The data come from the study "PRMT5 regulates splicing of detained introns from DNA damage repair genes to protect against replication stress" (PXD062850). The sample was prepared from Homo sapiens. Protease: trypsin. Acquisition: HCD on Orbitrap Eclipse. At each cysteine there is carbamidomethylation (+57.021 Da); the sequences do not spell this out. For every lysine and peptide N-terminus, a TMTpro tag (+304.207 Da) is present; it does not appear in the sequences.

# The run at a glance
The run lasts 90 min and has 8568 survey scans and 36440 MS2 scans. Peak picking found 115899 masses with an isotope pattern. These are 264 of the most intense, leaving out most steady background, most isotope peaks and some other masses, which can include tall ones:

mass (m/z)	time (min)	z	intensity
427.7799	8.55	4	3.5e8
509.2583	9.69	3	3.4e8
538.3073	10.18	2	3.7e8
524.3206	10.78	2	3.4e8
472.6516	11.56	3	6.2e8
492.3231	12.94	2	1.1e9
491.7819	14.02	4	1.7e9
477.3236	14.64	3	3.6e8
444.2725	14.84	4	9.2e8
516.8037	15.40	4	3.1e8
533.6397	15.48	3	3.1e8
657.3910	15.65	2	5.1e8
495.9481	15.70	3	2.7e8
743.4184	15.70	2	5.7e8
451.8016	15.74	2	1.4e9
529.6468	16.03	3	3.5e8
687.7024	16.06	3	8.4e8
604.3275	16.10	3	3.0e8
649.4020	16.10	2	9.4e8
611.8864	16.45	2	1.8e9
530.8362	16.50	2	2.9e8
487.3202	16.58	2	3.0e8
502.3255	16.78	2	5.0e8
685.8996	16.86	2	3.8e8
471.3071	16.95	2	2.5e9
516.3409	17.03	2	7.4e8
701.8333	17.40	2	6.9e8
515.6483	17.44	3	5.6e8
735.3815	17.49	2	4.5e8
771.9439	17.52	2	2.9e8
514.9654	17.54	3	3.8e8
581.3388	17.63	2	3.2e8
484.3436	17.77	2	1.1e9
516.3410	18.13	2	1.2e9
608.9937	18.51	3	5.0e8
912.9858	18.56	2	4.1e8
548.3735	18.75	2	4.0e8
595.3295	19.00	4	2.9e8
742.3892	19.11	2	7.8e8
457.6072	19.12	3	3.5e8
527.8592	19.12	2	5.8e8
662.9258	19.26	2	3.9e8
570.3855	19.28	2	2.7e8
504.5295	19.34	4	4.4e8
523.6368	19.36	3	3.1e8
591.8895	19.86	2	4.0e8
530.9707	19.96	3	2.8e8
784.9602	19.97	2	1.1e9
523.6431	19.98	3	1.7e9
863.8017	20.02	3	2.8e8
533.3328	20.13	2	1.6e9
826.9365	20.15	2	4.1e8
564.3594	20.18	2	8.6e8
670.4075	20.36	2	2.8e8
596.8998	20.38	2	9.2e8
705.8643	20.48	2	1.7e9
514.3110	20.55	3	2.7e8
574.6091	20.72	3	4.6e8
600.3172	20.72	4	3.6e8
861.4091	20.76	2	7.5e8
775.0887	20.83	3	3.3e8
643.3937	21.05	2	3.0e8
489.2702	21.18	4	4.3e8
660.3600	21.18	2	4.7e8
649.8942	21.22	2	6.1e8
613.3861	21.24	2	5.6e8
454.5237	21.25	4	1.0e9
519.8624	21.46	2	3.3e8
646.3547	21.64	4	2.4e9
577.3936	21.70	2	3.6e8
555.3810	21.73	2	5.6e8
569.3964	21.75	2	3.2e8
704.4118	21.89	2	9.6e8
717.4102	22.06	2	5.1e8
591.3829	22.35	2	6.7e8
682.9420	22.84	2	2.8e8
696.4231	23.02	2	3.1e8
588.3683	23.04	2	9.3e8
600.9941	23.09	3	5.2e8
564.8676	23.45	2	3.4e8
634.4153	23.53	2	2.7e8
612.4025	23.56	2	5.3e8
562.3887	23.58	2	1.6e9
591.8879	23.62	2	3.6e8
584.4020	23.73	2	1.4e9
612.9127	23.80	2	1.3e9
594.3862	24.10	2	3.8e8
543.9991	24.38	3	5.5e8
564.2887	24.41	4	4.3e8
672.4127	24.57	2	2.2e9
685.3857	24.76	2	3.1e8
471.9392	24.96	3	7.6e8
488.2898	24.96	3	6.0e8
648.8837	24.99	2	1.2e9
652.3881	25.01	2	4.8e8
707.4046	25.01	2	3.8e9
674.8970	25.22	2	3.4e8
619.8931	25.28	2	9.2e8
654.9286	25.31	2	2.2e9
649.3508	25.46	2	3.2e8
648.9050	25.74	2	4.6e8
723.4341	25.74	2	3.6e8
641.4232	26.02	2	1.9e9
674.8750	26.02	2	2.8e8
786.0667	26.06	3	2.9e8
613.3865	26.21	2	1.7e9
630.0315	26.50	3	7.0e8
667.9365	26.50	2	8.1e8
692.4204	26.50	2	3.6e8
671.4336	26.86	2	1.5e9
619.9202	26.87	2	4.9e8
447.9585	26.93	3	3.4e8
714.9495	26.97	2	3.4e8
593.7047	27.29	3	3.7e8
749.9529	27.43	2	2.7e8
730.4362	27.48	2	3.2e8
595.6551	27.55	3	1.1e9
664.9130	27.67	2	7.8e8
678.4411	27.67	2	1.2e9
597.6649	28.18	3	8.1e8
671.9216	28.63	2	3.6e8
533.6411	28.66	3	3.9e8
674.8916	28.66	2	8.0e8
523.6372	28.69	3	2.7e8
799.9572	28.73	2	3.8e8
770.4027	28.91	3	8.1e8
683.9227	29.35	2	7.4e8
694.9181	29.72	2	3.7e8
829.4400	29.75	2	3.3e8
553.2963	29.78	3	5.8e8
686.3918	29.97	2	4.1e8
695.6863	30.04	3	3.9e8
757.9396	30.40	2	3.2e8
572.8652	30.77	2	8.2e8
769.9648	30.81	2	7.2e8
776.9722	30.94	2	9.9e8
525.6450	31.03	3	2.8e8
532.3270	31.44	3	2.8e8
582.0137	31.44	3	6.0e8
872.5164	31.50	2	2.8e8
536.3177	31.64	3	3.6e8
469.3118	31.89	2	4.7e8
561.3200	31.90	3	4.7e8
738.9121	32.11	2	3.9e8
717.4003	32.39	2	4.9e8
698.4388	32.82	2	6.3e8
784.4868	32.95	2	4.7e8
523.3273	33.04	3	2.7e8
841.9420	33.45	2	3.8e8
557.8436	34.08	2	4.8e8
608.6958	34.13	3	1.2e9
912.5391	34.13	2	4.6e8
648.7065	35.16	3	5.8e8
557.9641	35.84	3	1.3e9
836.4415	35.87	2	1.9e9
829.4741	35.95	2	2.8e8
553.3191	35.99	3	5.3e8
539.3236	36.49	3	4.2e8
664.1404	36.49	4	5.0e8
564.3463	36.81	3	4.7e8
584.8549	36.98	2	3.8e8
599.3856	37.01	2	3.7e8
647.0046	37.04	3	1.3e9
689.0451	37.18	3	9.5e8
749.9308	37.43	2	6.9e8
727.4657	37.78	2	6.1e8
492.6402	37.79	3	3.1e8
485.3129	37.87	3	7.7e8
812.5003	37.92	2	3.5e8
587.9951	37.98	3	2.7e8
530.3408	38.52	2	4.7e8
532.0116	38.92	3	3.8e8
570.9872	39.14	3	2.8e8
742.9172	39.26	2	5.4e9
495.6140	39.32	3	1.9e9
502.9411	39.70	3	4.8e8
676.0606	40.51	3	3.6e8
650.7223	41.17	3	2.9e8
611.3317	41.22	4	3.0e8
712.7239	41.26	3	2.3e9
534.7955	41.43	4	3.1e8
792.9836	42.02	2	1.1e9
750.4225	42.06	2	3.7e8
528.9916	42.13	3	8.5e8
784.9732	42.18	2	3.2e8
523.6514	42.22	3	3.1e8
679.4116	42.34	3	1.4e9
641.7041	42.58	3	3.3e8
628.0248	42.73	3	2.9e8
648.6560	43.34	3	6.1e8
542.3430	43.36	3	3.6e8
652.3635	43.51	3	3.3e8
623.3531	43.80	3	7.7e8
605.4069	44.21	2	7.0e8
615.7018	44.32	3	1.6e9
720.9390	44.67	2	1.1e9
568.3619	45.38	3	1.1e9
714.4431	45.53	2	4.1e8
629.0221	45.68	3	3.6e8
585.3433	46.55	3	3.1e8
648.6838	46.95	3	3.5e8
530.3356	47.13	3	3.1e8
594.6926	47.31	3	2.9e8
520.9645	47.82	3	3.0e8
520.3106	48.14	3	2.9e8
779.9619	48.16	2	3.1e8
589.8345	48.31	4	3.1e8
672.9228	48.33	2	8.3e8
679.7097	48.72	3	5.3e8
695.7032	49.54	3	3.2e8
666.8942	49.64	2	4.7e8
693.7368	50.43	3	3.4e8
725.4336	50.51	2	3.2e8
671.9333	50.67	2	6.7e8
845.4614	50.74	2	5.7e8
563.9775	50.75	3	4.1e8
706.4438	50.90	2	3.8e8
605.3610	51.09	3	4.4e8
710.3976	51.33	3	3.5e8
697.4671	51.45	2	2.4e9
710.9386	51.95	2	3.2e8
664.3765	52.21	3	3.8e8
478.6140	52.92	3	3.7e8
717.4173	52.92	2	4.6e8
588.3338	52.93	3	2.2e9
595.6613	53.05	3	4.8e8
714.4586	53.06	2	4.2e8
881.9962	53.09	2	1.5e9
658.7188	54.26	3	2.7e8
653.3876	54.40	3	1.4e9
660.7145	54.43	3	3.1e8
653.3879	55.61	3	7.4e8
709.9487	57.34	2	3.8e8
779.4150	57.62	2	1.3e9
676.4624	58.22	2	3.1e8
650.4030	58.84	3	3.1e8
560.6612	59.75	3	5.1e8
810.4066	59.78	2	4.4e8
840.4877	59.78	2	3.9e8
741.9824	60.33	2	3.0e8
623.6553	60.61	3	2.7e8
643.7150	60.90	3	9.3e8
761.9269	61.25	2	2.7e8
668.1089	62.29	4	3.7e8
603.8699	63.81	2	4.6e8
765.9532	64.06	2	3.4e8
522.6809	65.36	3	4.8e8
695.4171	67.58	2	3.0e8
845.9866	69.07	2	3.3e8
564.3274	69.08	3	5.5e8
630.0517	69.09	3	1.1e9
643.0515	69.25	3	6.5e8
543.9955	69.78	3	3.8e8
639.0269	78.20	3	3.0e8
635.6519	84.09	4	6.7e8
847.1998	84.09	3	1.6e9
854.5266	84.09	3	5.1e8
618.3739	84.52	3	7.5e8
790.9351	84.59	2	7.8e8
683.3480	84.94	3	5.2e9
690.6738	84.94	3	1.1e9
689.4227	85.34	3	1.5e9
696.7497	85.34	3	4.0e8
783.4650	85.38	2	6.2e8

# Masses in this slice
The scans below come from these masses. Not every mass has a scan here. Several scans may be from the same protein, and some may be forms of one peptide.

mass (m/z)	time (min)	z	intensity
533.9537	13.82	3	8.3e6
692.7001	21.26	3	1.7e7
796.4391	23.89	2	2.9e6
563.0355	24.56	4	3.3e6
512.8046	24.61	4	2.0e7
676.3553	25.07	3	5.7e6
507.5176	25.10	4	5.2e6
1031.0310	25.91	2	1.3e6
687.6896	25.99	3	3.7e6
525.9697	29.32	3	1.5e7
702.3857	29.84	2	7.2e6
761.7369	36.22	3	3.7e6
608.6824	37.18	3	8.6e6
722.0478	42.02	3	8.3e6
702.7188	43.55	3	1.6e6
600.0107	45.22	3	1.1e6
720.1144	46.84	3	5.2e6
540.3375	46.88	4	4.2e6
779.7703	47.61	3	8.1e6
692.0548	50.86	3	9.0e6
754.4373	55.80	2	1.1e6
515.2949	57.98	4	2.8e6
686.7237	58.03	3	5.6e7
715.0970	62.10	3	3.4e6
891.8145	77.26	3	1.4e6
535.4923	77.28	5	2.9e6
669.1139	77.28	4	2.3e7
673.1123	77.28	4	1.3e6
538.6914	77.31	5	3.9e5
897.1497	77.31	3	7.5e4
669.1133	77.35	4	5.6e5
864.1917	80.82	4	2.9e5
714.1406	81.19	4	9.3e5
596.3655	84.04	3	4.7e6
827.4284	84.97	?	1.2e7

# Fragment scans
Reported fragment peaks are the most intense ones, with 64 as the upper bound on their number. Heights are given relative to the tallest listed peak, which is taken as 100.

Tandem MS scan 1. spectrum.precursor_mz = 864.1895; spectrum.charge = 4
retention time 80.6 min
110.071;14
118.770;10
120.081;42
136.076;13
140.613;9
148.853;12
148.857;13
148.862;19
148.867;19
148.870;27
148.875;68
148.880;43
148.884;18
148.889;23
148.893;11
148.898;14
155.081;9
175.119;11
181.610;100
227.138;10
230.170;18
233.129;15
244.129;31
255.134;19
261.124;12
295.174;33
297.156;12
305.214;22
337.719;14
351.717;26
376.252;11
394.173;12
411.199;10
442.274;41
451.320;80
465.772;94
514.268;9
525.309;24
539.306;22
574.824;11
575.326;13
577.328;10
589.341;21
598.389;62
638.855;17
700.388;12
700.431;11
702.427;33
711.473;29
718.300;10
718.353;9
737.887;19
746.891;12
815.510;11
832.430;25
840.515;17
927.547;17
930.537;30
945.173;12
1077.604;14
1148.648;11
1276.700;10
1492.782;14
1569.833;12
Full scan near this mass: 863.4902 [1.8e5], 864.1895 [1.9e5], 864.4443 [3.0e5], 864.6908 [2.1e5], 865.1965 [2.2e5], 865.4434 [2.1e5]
First choice: HFLLDFAQSEPAQNFCGPYSELFK, 0.99
Source protein: Zinc finger ZZ-type and EF-hand domain-containing protein 1 (ZZEF1, O43149)
Interpreted peaks: 110.071 -> imm(H), 120.081 -> imm(F), 136.076 -> imm(Y), 155.081 -> internal-GP, 233.129 -> internal-PY-CO, 261.124 -> internal-PY, 295.174 -> b2²⁺, 297.156 -> internal-PAQ, 305.214 -> tag ion, 351.717 -> b3²⁺, 411.199 -> internal-PAQN, 442.274 -> b1, 451.320 -> y1, 465.772 -> b5²⁺, 539.306 -> b6²⁺, 574.824 -> b7²⁺, 575.326 -> b7²⁺ iso1, 589.341 -> b2, 598.389 -> y2, 638.855 -> b8²⁺, 702.427 -> b3, 711.473 -> y3, 718.300 -> internal-PAQNFC, 737.887 -> b10-H2O²⁺, 746.891 -> b10²⁺, 815.510 -> b4, 840.515 -> y4, 927.547 -> y5, 930.537 -> b5, 1077.604 -> b6, 1148.648 -> b7, 1276.700 -> b8, 1492.782 -> b10

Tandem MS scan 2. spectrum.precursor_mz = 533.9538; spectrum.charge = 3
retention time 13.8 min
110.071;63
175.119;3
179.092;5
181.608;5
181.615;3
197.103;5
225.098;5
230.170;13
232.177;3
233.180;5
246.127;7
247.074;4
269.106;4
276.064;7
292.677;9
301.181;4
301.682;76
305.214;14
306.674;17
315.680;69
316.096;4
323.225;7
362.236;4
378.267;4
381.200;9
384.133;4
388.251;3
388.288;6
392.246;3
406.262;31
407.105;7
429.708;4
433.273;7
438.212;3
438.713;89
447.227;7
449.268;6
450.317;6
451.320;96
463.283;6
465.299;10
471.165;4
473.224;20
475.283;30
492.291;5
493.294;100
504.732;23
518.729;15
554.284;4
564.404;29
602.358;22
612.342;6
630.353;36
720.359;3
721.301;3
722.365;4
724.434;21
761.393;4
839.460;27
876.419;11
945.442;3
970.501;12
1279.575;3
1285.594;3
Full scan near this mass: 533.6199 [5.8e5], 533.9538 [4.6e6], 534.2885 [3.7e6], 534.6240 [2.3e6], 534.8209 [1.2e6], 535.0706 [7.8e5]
First choice: TSHMDCIK, 0.99
Source protein: Serotransferrin (TF, Q29443, Bos taurus), a common contaminant
Interpreted peaks: 110.071 -> imm(H), 197.103 -> internal-SH-CO, 225.098 -> internal-SH, 247.074 -> internal-MD, 269.106 -> internal-HM, 276.064 -> internal-DC, 305.214 -> tag ion, 306.674 -> b3-H2O²⁺, 315.680 -> b3²⁺, 378.267 -> a1, 381.200 -> b4²⁺, 384.133 -> internal-HMD, 406.262 -> b1, 407.105 -> internal-MDC, 429.708 -> b5-H2O²⁺, 438.713 -> b5²⁺, 451.320 -> y1, 465.299 -> a2, 471.165 -> internal-SHMD, 475.283 -> b2-H2O, 493.294 -> b2, 518.729 -> b6²⁺, 554.284 -> y6²⁺, 564.404 -> y2, 602.358 -> a3, 612.342 -> b3-H2O, 630.353 -> b3, 724.434 -> y3, 761.393 -> b4, 839.460 -> y4, 876.419 -> b5, 970.501 -> y5

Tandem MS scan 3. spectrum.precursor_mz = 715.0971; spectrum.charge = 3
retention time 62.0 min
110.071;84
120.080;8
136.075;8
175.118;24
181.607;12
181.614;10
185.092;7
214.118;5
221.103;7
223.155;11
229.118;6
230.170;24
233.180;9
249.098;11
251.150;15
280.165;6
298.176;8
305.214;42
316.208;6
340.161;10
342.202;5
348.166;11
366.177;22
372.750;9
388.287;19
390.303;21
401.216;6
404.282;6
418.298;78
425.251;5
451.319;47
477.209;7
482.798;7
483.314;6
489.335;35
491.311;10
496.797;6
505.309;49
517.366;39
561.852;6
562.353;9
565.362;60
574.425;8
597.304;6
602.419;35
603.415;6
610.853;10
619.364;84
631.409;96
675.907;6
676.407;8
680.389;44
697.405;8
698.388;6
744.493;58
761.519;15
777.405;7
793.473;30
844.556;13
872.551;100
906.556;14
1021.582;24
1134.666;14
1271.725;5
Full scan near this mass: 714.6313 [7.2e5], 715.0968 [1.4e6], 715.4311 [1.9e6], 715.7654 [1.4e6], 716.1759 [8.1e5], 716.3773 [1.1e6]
First choice: LVNLQHLDLLN(+0.98)NK, 0.98
Source protein: Leucine-rich repeat-containing protein 59 (LRRC59, Q96AG4)
Interpreted peaks: 110.071 -> imm(H), 214.118 -> internal-VN, 223.155 -> internal-HL-CO, 229.118 -> internal-LD, 251.150 -> internal-HL, 305.214 -> tag ion, 342.202 -> internal-LDL, 366.177 -> internal-HLD, 390.303 -> a1, 418.298 -> b1, 451.319 -> y1, 496.797 -> b6-NH3²⁺, 505.309 -> b6²⁺, 517.366 -> b2, 561.852 -> b7²⁺, 565.362 -> y2, 603.415 -> a3, 610.853 -> b8-NH3²⁺, 619.364 -> b8²⁺, 631.409 -> b3, 675.907 -> b9²⁺, 676.407 -> b9²⁺ iso1, 680.389 -> y3, 744.493 -> b4, 793.473 -> y4, 844.556 -> a5, 872.551 -> b5, 906.556 -> y5, 1021.582 -> y6, 1134.666 -> y7, 1271.725 -> y8

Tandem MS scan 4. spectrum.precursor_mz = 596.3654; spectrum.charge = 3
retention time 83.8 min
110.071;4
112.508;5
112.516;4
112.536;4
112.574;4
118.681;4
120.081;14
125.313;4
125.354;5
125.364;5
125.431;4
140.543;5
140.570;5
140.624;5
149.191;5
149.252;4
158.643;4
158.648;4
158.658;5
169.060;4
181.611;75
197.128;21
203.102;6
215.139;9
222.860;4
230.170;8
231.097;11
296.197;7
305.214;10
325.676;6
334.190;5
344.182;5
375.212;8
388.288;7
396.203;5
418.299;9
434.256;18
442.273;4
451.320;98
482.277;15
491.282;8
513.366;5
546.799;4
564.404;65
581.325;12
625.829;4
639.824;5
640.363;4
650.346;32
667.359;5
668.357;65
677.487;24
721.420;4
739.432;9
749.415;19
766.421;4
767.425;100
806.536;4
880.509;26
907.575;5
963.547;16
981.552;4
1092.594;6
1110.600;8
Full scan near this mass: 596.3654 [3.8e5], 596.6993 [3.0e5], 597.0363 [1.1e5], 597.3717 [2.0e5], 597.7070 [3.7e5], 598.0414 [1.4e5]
First choice: EFSVLTELLK, 0.99
Source protein: Zinc finger ZZ-type and EF-hand domain-containing protein 1 (ZZEF1, O43149)
Interpreted peaks: 120.081 -> imm(F), 197.128 -> internal-LT-H2O, 203.102 -> internal-TE-CO, 215.139 -> internal-LT, 231.097 -> internal-TE, 305.214 -> tag ion, 344.182 -> internal-LTE, 434.256 -> b1, 451.320 -> y1, 564.404 -> y2, 581.325 -> b2, 640.363 -> a3, 650.346 -> b3-H2O, 668.357 -> b3, 677.487 -> y3, 739.432 -> a4, 749.415 -> b4-H2O, 767.425 -> b4, 806.536 -> y4, 880.509 -> b5, 907.575 -> y5, 963.547 -> b6-H2O, 981.552 -> b6, 1092.594 -> b7-H2O, 1110.600 -> b7

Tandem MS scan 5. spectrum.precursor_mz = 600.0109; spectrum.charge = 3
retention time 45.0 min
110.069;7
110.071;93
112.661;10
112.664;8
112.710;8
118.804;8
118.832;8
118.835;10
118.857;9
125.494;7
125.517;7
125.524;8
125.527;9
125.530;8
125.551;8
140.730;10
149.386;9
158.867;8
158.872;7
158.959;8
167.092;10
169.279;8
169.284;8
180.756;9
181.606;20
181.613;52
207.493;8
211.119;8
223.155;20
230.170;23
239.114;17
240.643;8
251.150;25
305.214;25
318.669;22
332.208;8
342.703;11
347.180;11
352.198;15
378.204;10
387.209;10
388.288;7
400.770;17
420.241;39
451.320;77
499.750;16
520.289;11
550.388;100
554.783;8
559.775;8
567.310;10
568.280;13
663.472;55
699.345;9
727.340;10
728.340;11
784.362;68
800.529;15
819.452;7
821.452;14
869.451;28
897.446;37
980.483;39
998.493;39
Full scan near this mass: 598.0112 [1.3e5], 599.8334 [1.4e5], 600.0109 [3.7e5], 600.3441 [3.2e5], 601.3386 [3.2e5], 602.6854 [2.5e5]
First choice: DFCGLTHLVK, 0.99
Source protein: Leucine-rich repeat-containing protein 59 (LRRC59, Q96AG4)
Interpreted peaks: 110.071 -> imm(H), 211.119 -> internal-TH-CO, 223.155 -> internal-HL-CO, 239.114 -> internal-TH, 251.150 -> internal-HL, 305.214 -> tag ion, 352.198 -> internal-LTH, 400.770 -> y4²⁺, 420.241 -> b1, 451.320 -> y1, 550.388 -> y2, 567.310 -> b2, 568.280 -> b7²⁺, 663.472 -> y3, 699.345 -> a3, 727.340 -> b3, 784.362 -> b4, 800.529 -> y4, 869.451 -> a5, 897.446 -> b5, 980.483 -> b6-H2O, 998.493 -> b6

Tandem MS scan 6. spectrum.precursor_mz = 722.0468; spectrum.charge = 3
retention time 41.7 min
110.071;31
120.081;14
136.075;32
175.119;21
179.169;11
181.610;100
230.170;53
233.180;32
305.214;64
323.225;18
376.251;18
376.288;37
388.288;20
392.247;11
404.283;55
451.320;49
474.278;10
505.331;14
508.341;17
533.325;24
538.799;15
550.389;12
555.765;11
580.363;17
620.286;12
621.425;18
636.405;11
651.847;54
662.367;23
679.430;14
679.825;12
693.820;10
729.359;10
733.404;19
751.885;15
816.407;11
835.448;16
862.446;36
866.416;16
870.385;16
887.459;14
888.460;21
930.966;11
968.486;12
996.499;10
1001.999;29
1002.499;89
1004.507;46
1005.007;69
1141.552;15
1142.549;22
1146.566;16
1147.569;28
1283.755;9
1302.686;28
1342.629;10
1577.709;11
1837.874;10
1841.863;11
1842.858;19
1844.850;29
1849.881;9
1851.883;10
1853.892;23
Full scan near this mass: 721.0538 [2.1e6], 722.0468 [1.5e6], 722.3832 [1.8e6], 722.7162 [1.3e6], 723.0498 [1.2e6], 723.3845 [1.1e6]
First choice: VEEAEPEEFVVEK plus a sodium ion in place of a proton (+21.982 Da), site not determined, 0.90
Source protein: Chromobox protein homolog 3 (CBX3, Q13185)
Interpreted peaks: 120.081 -> imm(F), 305.214 -> tag ion, 376.288 -> a1, 404.283 -> b1, 451.320 -> y1, 505.331 -> a2, 533.325 -> b2, 538.799 -> y6²⁺, 580.363 -> y2, 651.847 -> y8²⁺, 662.367 -> b3, 679.430 -> y3, 733.404 -> b4, 751.885 -> y10²⁺, 816.407 -> y11²⁺, 862.446 -> b5, 1302.686 -> y8

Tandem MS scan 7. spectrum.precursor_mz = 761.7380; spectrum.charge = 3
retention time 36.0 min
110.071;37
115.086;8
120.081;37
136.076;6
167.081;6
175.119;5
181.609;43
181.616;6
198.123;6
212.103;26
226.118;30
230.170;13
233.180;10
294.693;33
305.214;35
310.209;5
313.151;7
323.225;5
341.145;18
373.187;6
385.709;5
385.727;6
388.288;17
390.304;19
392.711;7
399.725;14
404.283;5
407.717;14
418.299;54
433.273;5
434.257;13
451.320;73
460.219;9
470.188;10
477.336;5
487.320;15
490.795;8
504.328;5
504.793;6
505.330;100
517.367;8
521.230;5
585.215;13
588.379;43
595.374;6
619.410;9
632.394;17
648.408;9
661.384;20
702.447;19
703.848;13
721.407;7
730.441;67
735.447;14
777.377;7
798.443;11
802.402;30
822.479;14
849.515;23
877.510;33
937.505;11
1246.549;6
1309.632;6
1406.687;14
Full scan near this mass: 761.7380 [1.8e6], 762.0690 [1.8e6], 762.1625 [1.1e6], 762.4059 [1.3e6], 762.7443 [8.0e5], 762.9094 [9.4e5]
First choice: LSPQFPNEEDSFHK, 0.99
Source protein: Translation initiation factor eIF2B subunit beta (EIF2B2, P49770)
Interpreted peaks: 110.071 -> imm(H), 120.081 -> imm(F), 198.123 -> internal-PQ-CO, 212.103 -> internal-PN, 226.118 -> internal-PQ, 294.693 -> y2²⁺, 305.214 -> tag ion, 313.151 -> internal-SPQ, 341.145 -> internal-PNE, 373.187 -> internal-PQF, 390.304 -> a1, 418.299 -> b1, 451.320 -> y1, 460.219 -> internal-SPQF, 470.188 -> internal-PNEE, 477.336 -> a2, 487.320 -> b2-H2O, 505.330 -> b2, 585.215 -> internal-PNEED, 588.379 -> y2, 702.447 -> a4, 703.848 -> y9²⁺, 730.441 -> b4, 735.447 -> y3, 777.377 -> y10²⁺, 822.479 -> y4, 849.515 -> a5, 877.510 -> b5, 937.505 -> y5, 1309.632 -> y8, 1406.687 -> y9

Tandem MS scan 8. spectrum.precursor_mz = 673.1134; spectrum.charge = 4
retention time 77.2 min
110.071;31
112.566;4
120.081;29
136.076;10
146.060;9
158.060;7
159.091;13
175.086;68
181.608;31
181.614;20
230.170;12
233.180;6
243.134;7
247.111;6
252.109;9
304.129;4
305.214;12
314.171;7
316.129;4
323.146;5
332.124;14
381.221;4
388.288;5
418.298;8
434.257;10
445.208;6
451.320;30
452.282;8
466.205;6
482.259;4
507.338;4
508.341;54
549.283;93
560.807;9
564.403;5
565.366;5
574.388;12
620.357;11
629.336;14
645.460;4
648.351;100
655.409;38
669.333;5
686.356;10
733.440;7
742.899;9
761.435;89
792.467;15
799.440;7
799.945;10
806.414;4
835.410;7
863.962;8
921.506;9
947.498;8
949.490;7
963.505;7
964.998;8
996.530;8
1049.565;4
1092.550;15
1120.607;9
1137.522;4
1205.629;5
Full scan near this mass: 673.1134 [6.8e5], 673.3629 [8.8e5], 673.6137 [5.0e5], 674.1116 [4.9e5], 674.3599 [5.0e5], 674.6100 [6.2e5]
First choice: EDVIW(+15.99)ELLNHAQEHFGK, 0.90
Source protein: Serotransferrin (TF, Q29443, Bos taurus), a common contaminant
Interpreted peaks: 110.071 -> imm(H), 120.081 -> imm(F), 159.091 -> imm(W), 243.134 -> internal-EL, 252.109 -> internal-NH, 304.129 -> internal-W(+15.99)E-CO, 305.214 -> tag ion, 323.146 -> internal-NHA, 332.124 -> internal-W(+15.99)E, 434.257 -> b1, 445.208 -> internal-IW(+15.99)E, 451.320 -> y1, 466.205 -> internal-HAQE, 508.341 -> y2, 549.283 -> b2, 560.807 -> y7²⁺, 620.357 -> a3, 629.336 -> y8²⁺, 648.351 -> b3, 655.409 -> y3, 686.356 -> y9²⁺, 733.440 -> a4, 742.899 -> y10²⁺, 761.435 -> b4, 792.467 -> y4, 799.440 -> y11²⁺, 799.945 -> y11²⁺ iso1, 863.962 -> y12²⁺, 921.506 -> y5, 949.490 -> b13²⁺, 963.505 -> b5, 964.998 -> y13²⁺, 1049.565 -> y6, 1092.550 -> b6, 1120.607 -> y7, 1205.629 -> b7

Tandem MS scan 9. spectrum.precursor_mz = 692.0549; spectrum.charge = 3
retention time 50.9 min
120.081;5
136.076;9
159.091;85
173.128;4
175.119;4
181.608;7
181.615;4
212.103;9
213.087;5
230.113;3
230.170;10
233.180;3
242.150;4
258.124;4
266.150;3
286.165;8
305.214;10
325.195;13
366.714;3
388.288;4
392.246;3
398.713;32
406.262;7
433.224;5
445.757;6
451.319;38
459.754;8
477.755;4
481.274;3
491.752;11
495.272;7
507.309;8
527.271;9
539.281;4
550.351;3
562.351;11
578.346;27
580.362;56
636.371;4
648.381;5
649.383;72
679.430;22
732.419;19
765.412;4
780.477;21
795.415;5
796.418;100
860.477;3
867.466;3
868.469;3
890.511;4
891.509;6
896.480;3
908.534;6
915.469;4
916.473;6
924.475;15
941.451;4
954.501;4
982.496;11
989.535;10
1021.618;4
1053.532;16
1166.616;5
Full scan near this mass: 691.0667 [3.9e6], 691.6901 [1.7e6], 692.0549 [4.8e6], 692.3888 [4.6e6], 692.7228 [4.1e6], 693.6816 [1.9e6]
First choice: TTAAM(+15.99)WALQTVEK, 0.99
Source protein: Transmembrane protein 205 (TMEM205, Q6UW68)
Interpreted peaks: 159.091 -> imm(W), 212.103 -> internal-QT-H2O, 230.113 -> internal-QT, 242.150 -> internal-LQ, 258.124 -> internal-WA, 305.214 -> tag ion, 406.262 -> b1, 451.319 -> y1, 507.309 -> b2, 550.351 -> a3, 562.351 -> y2-H2O, 578.346 -> b3, 580.362 -> y2, 649.383 -> b4, 679.430 -> y3, 732.419 -> b5-CH4SO, 780.477 -> y4, 796.418 -> b5, 891.509 -> y5-NH3, 908.534 -> y5, 954.501 -> a6, 982.496 -> b6, 989.535 -> b7-CH4SO, 1021.618 -> y6, 1053.532 -> b7, 1166.616 -> b8

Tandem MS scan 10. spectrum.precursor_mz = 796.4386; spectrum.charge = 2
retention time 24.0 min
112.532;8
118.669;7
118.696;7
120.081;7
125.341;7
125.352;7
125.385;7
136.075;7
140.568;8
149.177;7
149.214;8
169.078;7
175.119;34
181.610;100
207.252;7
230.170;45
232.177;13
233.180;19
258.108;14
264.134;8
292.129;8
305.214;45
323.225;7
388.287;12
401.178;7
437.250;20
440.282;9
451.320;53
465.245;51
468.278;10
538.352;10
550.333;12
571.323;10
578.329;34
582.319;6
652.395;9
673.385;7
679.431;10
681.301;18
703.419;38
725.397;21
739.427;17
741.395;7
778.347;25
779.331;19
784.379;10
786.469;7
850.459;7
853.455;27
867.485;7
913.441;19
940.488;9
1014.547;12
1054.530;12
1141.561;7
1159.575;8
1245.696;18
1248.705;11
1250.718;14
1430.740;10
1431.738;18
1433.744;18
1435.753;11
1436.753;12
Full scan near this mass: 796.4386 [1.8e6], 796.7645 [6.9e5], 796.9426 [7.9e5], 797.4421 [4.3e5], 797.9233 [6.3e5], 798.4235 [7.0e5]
First choice: CLFQSNSK, 0.99
Source protein: Serotransferrin (TF, Q29443, Bos taurus), a common contaminant
Interpreted peaks: 120.081 -> imm(F), 305.214 -> tag ion, 437.250 -> a1, 451.320 -> y1, 465.245 -> b1, 538.352 -> y2, 550.333 -> a2, 578.329 -> b2, 652.395 -> y3, 725.397 -> b3, 739.427 -> y4, 850.459 -> y5-NH3, 853.455 -> b4, 867.485 -> y5, 940.488 -> b5, 1014.547 -> y6, 1054.530 -> b6, 1141.561 -> b7

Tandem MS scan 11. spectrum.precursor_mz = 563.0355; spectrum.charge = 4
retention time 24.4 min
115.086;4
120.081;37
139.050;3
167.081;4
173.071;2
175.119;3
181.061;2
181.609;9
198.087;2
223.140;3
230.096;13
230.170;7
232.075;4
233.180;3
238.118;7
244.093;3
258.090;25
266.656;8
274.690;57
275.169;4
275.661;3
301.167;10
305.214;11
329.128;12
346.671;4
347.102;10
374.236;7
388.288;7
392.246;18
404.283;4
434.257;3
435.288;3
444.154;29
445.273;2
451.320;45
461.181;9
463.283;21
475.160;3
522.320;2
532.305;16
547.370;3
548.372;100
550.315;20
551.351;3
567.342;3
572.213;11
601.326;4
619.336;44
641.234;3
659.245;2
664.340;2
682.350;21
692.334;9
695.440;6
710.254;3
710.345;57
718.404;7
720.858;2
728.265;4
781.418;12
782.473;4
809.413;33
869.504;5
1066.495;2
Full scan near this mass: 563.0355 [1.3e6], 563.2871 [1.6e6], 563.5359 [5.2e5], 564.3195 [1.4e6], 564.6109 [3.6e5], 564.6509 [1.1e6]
First choice: SASCVPCADQSSFPK, 0.99
Source protein: Serotransferrin (TF, Q29443, Bos taurus), a common contaminant
Interpreted peaks: 120.081 -> imm(F), 230.096 -> internal-PC-CO, 232.075 -> internal-CA, 244.093 -> internal-DQ, 258.090 -> internal-PC, 274.690 -> y2²⁺, 305.214 -> tag ion, 329.128 -> internal-PCA, 347.102 -> internal-CAD, 392.246 -> b1, 435.288 -> a2, 444.154 -> internal-PCAD, 445.273 -> b2-H2O, 451.320 -> y1, 463.283 -> b2, 475.160 -> internal-CADQ, 522.320 -> a3, 532.305 -> b3-H2O, 548.372 -> y2, 550.315 -> b3, 572.213 -> internal-PCADQ, 659.245 -> internal-PCADQS, 682.350 -> a4, 692.334 -> b4-H2O, 695.440 -> y3, 710.345 -> b4, 720.858 -> y10²⁺, 781.418 -> a5, 782.473 -> y4, 809.413 -> b5, 869.504 -> y5, 1066.495 -> b7

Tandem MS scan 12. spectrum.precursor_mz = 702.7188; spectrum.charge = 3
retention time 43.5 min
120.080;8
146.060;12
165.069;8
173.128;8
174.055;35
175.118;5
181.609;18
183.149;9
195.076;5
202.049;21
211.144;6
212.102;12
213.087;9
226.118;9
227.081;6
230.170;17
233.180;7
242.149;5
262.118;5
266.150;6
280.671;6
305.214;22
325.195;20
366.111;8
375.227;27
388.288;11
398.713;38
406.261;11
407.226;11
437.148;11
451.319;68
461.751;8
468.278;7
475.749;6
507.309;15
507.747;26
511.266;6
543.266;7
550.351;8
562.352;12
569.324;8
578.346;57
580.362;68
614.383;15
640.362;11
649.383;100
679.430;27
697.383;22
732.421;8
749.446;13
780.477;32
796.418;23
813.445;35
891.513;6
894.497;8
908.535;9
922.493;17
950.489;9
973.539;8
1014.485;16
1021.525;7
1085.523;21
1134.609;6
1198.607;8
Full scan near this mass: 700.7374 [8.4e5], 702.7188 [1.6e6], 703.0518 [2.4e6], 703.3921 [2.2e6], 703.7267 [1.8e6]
Compared with scan 9, the neutral mass is about 31.99 Da heavier. Shared peaks include scan 9's b3, b4, b5, y1, y2, y3, y4 and y5. Moved by the same mass: scan 9's b6 to 1014.485, b7 to 1085.523, b8 to 1198.607.
First choice: TTAAM(+15.99)W(+31.99)ALQTVEK, 0.90
Source protein: Transmembrane protein 205 (TMEM205, Q6UW68)
Interpreted peaks: 242.149 -> internal-LQ, 305.214 -> tag ion, 366.111 -> internal-M(+15.99)W(+31.99), 406.261 -> b1, 437.148 -> internal-AM(+15.99)W(+31.99), 451.319 -> y1, 507.309 -> b2, 550.351 -> a3, 562.352 -> y2-H2O, 578.346 -> b3, 580.362 -> y2, 649.383 -> b4, 679.430 -> y3, 732.421 -> b5-CH4SO, 780.477 -> y4, 796.418 -> b5, 891.513 -> y5-NH3, 908.535 -> y5, 950.489 -> b6-CH4SO, 1014.485 -> b6, 1021.525 -> b7-CH4SO, 1085.523 -> b7, 1134.609 -> b8-CH4SO, 1198.607 -> b8

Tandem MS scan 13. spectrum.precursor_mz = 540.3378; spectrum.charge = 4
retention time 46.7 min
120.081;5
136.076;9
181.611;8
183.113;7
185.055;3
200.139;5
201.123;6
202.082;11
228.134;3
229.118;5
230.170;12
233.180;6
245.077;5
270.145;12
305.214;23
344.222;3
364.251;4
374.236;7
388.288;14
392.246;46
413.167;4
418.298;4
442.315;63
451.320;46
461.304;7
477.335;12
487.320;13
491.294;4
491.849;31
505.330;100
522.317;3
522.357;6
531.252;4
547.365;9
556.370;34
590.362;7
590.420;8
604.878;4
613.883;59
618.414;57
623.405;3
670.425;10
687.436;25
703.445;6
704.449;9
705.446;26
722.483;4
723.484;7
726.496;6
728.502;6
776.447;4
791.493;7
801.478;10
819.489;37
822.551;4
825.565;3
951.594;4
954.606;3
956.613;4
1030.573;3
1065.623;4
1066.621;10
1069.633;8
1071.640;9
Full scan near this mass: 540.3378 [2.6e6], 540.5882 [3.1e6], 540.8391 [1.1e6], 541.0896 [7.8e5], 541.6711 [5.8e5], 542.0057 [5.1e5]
First choice: SLLSNLDEVKK, 0.99
Source protein: Programmed cell death 6-interacting protein (PDCD6IP, Q8WUM4)
Interpreted peaks: 183.113 -> internal-LS-H2O, 200.139 -> internal-NL-CO, 201.123 -> internal-LS, 202.082 -> internal-SN, 228.134 -> internal-NL, 229.118 -> internal-LD, 245.077 -> internal-DE, 305.214 -> tag ion, 364.251 -> a1, 392.246 -> b1, 442.315 -> y2²⁺, 451.320 -> y1, 477.335 -> a2, 487.320 -> b2-H2O, 491.849 -> y3²⁺, 505.330 -> b2, 547.365 -> y4-H2O²⁺, 556.370 -> y4²⁺, 590.420 -> a3, 604.878 -> y5-H2O²⁺, 613.883 -> y5²⁺, 618.414 -> b3, 670.425 -> y6²⁺, 687.436 -> b4-H2O, 705.446 -> b4, 776.447 -> internal-DEVK, 791.493 -> a5, 801.478 -> b5-H2O, 819.489 -> b5, 1030.573 -> b7-NH3

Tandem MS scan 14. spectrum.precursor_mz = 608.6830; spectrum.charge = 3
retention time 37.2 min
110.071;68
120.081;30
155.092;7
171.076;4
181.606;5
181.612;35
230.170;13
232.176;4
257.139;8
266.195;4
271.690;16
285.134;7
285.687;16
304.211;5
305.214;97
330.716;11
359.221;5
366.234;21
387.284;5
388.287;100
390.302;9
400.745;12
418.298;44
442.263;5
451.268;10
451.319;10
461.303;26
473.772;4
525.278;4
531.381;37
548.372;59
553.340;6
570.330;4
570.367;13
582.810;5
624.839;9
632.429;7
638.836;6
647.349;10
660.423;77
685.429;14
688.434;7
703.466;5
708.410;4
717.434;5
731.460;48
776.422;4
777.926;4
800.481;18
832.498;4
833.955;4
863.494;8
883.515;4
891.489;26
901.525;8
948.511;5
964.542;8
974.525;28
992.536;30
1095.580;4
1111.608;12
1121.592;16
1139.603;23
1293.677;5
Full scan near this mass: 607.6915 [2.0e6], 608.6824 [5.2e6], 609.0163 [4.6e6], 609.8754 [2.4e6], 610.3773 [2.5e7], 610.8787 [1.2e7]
First choice: LLEACTFHKP, 0.99
Source protein: Serotransferrin (TF, Q29443, Bos taurus), a common contaminant
Interpreted peaks: 110.071 -> imm(H), 120.081 -> imm(F), 257.139 -> internal-FH-CO, 285.134 -> internal-FH, 305.214 -> tag ion, 390.302 -> a1, 418.298 -> b1, 531.381 -> b2, 548.372 -> y2, 570.367 -> internal-HK, 582.810 -> y7²⁺, 632.429 -> a3, 638.836 -> b8²⁺, 660.423 -> b3, 685.429 -> y3, 703.466 -> a4, 717.434 -> internal-FHK, 731.460 -> b4, 832.498 -> y4, 863.494 -> a5, 891.489 -> b5, 964.542 -> a6, 974.525 -> b6-H2O, 992.536 -> b6, 1111.608 -> a7, 1121.592 -> b7-H2O, 1139.603 -> b7

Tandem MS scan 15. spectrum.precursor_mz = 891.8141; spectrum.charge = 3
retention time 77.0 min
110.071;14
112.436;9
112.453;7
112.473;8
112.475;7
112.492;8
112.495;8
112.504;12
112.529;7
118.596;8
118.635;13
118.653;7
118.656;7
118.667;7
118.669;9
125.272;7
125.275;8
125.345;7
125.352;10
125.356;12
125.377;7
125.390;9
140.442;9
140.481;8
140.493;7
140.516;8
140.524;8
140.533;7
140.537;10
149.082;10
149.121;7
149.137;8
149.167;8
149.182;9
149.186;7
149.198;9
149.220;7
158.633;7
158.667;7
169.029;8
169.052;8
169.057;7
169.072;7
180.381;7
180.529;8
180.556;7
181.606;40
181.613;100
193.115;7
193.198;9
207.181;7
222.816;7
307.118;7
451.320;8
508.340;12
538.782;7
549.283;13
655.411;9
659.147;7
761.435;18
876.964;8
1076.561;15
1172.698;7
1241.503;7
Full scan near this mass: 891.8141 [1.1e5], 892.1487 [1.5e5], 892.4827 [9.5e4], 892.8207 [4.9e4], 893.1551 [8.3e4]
Against scan 8, this peptide measures about 16.00 Da lighter. Shared peaks include that scan's b2, b4, y1, y2 and y3. Moved by the same mass: that scan's b6 to 1076.561.
First choice: EDVIWELLNHAQEHFGK, 0.90
Source protein: Serotransferrin (TF, Q29443, Bos taurus), a common contaminant
Interpreted peaks: 110.071 -> imm(H), 451.320 -> y1, 508.340 -> y2, 549.283 -> b2, 655.411 -> y3, 761.435 -> b4, 876.964 -> b12²⁺, 1076.561 -> b6

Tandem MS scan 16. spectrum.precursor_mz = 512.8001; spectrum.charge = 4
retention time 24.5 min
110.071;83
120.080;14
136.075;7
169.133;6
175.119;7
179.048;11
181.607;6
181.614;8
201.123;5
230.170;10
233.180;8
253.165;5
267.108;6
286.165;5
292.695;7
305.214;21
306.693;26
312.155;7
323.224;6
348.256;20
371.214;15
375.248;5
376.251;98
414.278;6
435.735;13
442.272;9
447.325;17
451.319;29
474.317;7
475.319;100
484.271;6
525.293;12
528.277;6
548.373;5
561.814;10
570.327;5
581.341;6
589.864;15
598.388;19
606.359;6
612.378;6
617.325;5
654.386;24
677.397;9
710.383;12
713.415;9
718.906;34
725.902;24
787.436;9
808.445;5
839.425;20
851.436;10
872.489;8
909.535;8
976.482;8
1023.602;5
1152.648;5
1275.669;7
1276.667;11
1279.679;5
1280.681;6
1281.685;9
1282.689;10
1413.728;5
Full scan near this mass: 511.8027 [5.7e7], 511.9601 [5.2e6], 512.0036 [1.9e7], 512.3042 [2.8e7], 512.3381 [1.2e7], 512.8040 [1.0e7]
First choice: AVHEEIRPVDFK, 0.99
Source protein: Zinc finger ZZ-type and EF-hand domain-containing protein 1 (ZZEF1, O43149)
Interpreted peaks: 110.071 -> imm(H), 120.080 -> imm(F), 267.108 -> internal-HE, 305.214 -> tag ion, 306.693 -> b3²⁺, 312.155 -> internal-PVD, 348.256 -> a1, 371.214 -> b4²⁺, 376.251 -> b1, 435.735 -> b5²⁺, 447.325 -> a2, 451.319 -> y1, 475.319 -> b2, 484.271 -> b10³⁺, 525.293 -> y10³⁺, 528.277 -> internal-EEIR, 561.814 -> b7-NH3²⁺, 570.327 -> b7²⁺, 589.864 -> y7²⁺, 598.388 -> y2, 612.378 -> b3, 654.386 -> y8²⁺, 713.415 -> y3, 718.906 -> y9²⁺, 725.902 -> b10²⁺, 787.436 -> y10²⁺, 909.535 -> y5

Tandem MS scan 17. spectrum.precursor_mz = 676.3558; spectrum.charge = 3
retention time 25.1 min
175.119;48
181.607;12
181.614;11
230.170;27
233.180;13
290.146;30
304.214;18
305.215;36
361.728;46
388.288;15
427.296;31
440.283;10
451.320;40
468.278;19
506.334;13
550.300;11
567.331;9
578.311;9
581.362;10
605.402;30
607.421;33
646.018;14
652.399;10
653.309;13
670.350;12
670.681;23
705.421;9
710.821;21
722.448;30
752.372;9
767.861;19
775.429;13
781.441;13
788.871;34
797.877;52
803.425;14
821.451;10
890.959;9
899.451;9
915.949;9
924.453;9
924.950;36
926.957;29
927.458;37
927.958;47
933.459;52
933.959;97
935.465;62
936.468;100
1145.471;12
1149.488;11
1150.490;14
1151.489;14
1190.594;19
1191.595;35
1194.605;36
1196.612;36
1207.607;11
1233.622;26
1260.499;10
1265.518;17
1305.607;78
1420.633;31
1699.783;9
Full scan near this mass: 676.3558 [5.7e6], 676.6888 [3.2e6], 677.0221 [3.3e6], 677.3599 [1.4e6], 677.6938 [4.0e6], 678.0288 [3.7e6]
First choice: YLAEVACGDDRK plus a sodium ion in place of a proton (+21.982 Da), site not determined, 0.90
Source protein: 14-3-3 protein theta (YWHAQ, P27348)
Interpreted peaks: 304.214 -> y2²⁺, 305.215 -> tag ion, 361.728 -> y3²⁺, 440.283 -> a1, 451.320 -> y1, 468.278 -> b1, 581.362 -> b2, 607.421 -> y2, 652.399 -> b3, 670.350 -> p-H2O³⁺, 670.681 -> p-NH3³⁺, 705.421 -> y3-NH3, 722.448 -> y3, 781.441 -> b4, 788.871 -> b11²⁺, 899.451 -> y5-NH3, 1305.607 -> b9, 1420.633 -> b10

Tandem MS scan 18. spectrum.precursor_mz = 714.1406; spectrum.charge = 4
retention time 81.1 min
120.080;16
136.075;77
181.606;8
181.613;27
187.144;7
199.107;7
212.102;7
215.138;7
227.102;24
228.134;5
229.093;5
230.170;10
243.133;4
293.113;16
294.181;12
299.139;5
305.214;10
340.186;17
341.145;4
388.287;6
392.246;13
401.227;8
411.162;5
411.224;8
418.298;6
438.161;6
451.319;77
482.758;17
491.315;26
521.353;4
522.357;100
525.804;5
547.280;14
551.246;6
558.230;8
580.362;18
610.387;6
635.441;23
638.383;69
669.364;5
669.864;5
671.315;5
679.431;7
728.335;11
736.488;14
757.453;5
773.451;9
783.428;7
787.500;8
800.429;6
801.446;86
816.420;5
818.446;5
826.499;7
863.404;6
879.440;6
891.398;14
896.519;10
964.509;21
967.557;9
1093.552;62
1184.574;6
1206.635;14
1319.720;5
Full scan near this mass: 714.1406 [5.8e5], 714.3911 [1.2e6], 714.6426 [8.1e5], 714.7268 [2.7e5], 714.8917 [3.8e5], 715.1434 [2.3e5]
First choice: SVFYYEILNNPELACTLAK, 0.99
Source protein: 14-3-3 protein theta (YWHAQ, P27348)
Interpreted peaks: 120.080 -> imm(F), 136.075 -> imm(Y), 187.144 -> internal-TL-CO, 199.107 -> internal-PE-CO, 212.102 -> internal-NP, 215.138 -> internal-TL, 227.102 -> internal-PE, 228.134 -> internal-LN, 229.093 -> internal-NN, 243.133 -> internal-EI, 293.113 -> internal-YE, 305.214 -> tag ion, 340.186 -> internal-PEL, 341.145 -> internal-NPE, 392.246 -> b1, 411.224 -> internal-PELA, 451.319 -> y1, 491.315 -> b2, 522.357 -> y2, 610.387 -> a3, 635.441 -> y3, 638.383 -> b3, 736.488 -> y4, 773.451 -> a4, 783.428 -> b4-H2O, 801.446 -> b4, 896.519 -> y5, 964.509 -> b5, 967.557 -> y6, 1093.552 -> b6, 1206.635 -> b7, 1319.720 -> b8

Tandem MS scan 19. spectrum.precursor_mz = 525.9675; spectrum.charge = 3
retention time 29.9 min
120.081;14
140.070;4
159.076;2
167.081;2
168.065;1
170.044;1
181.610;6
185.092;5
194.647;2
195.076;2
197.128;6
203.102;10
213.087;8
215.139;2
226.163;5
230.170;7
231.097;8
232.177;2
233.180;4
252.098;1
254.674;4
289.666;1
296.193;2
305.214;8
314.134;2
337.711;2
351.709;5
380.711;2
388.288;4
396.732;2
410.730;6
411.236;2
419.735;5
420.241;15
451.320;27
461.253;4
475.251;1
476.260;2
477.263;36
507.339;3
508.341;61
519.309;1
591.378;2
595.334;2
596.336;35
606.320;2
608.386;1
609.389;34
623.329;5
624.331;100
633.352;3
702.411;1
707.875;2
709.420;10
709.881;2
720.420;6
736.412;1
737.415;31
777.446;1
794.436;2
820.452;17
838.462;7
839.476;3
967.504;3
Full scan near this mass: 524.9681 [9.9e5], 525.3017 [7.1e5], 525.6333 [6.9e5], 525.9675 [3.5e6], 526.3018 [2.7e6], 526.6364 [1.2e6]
First choice: DGFLTETGK, 0.99
Source protein: Zinc finger ZZ-type and EF-hand domain-containing protein 1 (ZZEF1, O43149)
Interpreted peaks: 120.081 -> imm(F), 159.076 -> internal-TG, 197.128 -> internal-LT-H2O, 203.102 -> internal-TE-CO, 213.087 -> internal-TE-H2O, 215.139 -> internal-LT, 226.163 -> y1²⁺, 231.097 -> internal-TE, 254.674 -> y2²⁺, 296.193 -> y3-H2O²⁺, 305.214 -> tag ion, 411.236 -> y5-H2O²⁺, 420.241 -> b1, 451.320 -> y1, 477.263 -> b2, 508.341 -> y2, 591.378 -> y3-H2O, 596.336 -> a3, 606.320 -> b3-H2O, 609.389 -> y3, 624.331 -> b3, 709.420 -> a4, 720.420 -> y4-H2O, 737.415 -> b4, 820.452 -> b5-H2O, 838.462 -> b5, 839.476 -> y5, 967.504 -> b6

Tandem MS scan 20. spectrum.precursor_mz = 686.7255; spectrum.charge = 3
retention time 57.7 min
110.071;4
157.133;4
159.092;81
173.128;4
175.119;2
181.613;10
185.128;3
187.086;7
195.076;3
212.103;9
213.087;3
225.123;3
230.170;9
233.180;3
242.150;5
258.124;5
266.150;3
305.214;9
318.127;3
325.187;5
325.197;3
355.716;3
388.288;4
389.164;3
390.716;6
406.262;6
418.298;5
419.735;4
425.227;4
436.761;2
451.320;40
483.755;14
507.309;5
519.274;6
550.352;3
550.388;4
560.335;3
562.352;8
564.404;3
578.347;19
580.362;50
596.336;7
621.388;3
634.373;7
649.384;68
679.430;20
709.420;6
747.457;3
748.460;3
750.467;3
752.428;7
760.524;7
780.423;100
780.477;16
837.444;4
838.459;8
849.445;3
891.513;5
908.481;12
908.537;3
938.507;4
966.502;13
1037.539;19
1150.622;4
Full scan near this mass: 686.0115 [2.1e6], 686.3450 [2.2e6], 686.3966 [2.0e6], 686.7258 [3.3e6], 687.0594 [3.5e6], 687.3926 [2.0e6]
Against scan 9, this peptide measures about 15.99 Da lighter. Shared peaks include that scan's b2, b3, b4, y1, y2, y3, y4 and y5. Shifted by that mass: that scan's b5 to 780.423, b6 to 966.502, b7 to 1037.539, b8 to 1150.622.
First choice: TTAAMWALQTVEK, 0.99
Source protein: Transmembrane protein 205 (TMEM205, Q6UW68)
Interpreted peaks: 157.133 -> internal-AL-CO, 159.092 -> imm(W), 185.128 -> internal-AL, 242.150 -> internal-LQ, 258.124 -> internal-WA, 305.214 -> tag ion, 318.127 -> internal-MW, 389.164 -> internal-AMW, 406.262 -> b1, 451.320 -> y1, 507.309 -> b2, 550.352 -> a3, 560.335 -> b3-H2O, 562.352 -> y2-H2O, 578.347 -> b3, 580.362 -> y2, 621.388 -> a4, 649.384 -> b4, 679.430 -> y3, 752.428 -> a5, 780.423 -> b5, 780.477 -> y4, 891.513 -> y5-NH3, 908.537 -> y5, 938.507 -> a6, 966.502 -> b6, 1037.539 -> b7, 1150.622 -> b8

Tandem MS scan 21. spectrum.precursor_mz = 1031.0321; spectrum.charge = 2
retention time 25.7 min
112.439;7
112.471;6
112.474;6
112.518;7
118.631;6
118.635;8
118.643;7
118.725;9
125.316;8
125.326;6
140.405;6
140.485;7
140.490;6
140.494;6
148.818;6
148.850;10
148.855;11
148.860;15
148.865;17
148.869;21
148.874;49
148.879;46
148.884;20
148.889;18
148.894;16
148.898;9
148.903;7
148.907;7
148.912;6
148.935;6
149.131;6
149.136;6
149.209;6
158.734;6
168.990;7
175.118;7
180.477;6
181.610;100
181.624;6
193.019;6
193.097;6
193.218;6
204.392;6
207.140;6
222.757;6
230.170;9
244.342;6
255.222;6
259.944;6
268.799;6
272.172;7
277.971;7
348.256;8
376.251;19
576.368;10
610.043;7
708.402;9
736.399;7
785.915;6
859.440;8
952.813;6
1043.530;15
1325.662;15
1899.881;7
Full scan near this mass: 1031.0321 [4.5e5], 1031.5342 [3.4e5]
First choice: ALSCPGQPSNCVTIPR, 0.90
Source protein: Mothers against decapentaplegic homolog 1 (SMAD1, Q15797)
Interpreted peaks: 175.118 -> y1, 272.172 -> y2, 348.256 -> a1, 376.251 -> b1, 576.368 -> b3, 708.402 -> a4, 736.399 -> b4, 859.440 -> y7, 1043.530 -> y9, 1325.662 -> y12

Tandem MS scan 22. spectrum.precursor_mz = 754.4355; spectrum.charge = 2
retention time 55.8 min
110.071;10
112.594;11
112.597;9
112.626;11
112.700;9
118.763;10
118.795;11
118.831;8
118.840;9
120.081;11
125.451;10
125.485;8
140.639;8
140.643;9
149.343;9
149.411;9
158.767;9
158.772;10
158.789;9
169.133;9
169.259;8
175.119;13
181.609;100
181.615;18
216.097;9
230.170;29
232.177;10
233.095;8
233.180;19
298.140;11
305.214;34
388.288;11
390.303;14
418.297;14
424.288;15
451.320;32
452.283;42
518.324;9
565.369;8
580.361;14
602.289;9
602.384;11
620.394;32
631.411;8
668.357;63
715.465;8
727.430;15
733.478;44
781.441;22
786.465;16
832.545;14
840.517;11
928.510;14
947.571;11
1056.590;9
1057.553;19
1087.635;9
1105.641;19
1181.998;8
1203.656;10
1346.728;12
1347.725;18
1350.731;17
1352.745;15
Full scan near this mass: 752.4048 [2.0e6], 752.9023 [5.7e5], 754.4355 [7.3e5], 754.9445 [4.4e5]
First choice: FTDLFEK, 0.98
Source protein: Programmed cell death 6-interacting protein (PDCD6IP, Q8WUM4) (or a close relative)
Interpreted peaks: 120.081 -> imm(F), 305.214 -> tag ion, 424.288 -> a1, 451.320 -> y1, 452.283 -> b1, 580.361 -> y2, 668.357 -> b3, 727.430 -> y3, 781.441 -> b4, 840.517 -> y4, 928.510 -> b5, 1056.590 -> y6, 1057.553 -> b6

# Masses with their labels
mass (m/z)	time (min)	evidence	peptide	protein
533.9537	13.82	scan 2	TSHMDCIK	TF of Bos taurus, a contaminant
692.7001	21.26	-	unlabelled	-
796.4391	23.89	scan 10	CLFQSNSK	TF of Bos taurus, a contaminant
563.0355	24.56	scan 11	SASCVPCADQSSFPK	TF of Bos taurus, a contaminant
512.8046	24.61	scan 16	AVHEEIRPVDFK	ZZEF1
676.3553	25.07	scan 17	YLAEVACGDDRK and a sodium ion in place of a proton (+21.982 Da), position not fixed by the fragments	YWHAQ
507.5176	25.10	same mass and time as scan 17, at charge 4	YLAEVACGDDRK with a sodium ion in place of a proton (+21.982 Da) (unlocalised)	YWHAQ
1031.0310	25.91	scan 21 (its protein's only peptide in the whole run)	ALSCPGQPSNCVTIPR	SMAD1 (rests on one peptide)
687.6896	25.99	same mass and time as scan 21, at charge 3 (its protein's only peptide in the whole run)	ALSCPGQPSNCVTIPR	SMAD1 (rests on one peptide)
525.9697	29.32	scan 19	DGFLTETGK	ZZEF1
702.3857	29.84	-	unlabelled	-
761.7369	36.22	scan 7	LSPQFPNEEDSFHK	EIF2B2
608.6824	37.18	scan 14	LLEACTFHKP	TF of Bos taurus, a contaminant
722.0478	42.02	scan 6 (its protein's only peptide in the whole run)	VEEAEPEEFVVEK, carrying a sodium ion in place of a proton (+21.982 Da) at an undetermined site	CBX3 (rests on one peptide)
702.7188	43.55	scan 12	TTAAM(+15.99)W(+31.99)ALQTVEK	TMEM205
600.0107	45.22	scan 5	DFCGLTHLVK	LRRC59
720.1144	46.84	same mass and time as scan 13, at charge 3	SLLSNLDEVKK	PDCD6IP
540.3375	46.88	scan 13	SLLSNLDEVKK	PDCD6IP
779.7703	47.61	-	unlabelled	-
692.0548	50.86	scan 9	TTAAM(+15.99)WALQTVEK	TMEM205
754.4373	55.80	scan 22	FTDLFEK	PDCD6IP (or a close relative)
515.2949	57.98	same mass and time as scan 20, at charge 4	TTAAMWALQTVEK	TMEM205
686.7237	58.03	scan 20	TTAAMWALQTVEK	TMEM205
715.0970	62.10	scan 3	LVNLQHLDLLN(+0.98)NK	LRRC59
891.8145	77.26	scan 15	EDVIWELLNHAQEHFGK	TF of Bos taurus, a contaminant
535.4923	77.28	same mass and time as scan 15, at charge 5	EDVIWELLNHAQEHFGK	TF of Bos taurus, a contaminant
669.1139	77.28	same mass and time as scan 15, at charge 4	EDVIWELLNHAQEHFGK	TF of Bos taurus, a contaminant
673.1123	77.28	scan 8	EDVIW(+15.99)ELLNHAQEHFGK	TF of Bos taurus, a contaminant
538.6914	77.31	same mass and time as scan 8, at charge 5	EDVIW(+15.99)ELLNHAQEHFGK	TF of Bos taurus, a contaminant
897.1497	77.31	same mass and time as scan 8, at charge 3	EDVIW(+15.99)ELLNHAQEHFGK	TF of Bos taurus, a contaminant
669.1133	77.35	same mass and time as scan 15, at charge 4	EDVIWELLNHAQEHFGK	TF of Bos taurus, a contaminant
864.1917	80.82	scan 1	HFLLDFAQSEPAQNFCGPYSELFK	ZZEF1
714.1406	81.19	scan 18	SVFYYEILNNPELACTLAK	YWHAQ
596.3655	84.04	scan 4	EFSVLTELLK	ZZEF1
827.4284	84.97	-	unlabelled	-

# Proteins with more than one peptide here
- Scans 1, 4, 16 and 19: 4 peptides of Zinc finger ZZ-type and EF-hand domain-containing protein 1 (ZZEF1, O43149). These scans cover residues 557-565, 1057-1066, 1289-1312 and 2009-2020 of its 2961 residues.
- Scans 2, 8, 10, 11, 14 and 15: 5 peptides of Serotransferrin (TF, Q29443, Bos taurus), a common contaminant. These scans cover residues 61-68, 173-187, 283-299, 646-653 and 695-704 of its 704 residues.
- Scans 3 and 5: 2 peptides of Leucine-rich repeat-containing protein 59 (LRRC59, Q96AG4). These scans cover residues 57-66 and 84-96 of its 307 residues.
- Scans 13 and 22: 2 peptides of Programmed cell death 6-interacting protein (PDCD6IP, Q8WUM4). These scans cover residues 351-357 and 554-564 of its 868 residues. 1 of the peptides could also come from a close relative.
- Scans 17 and 18: 2 peptides of 14-3-3 protein theta (YWHAQ, P27348). These scans cover residues 128-139 and 175-193 of its 245 residues.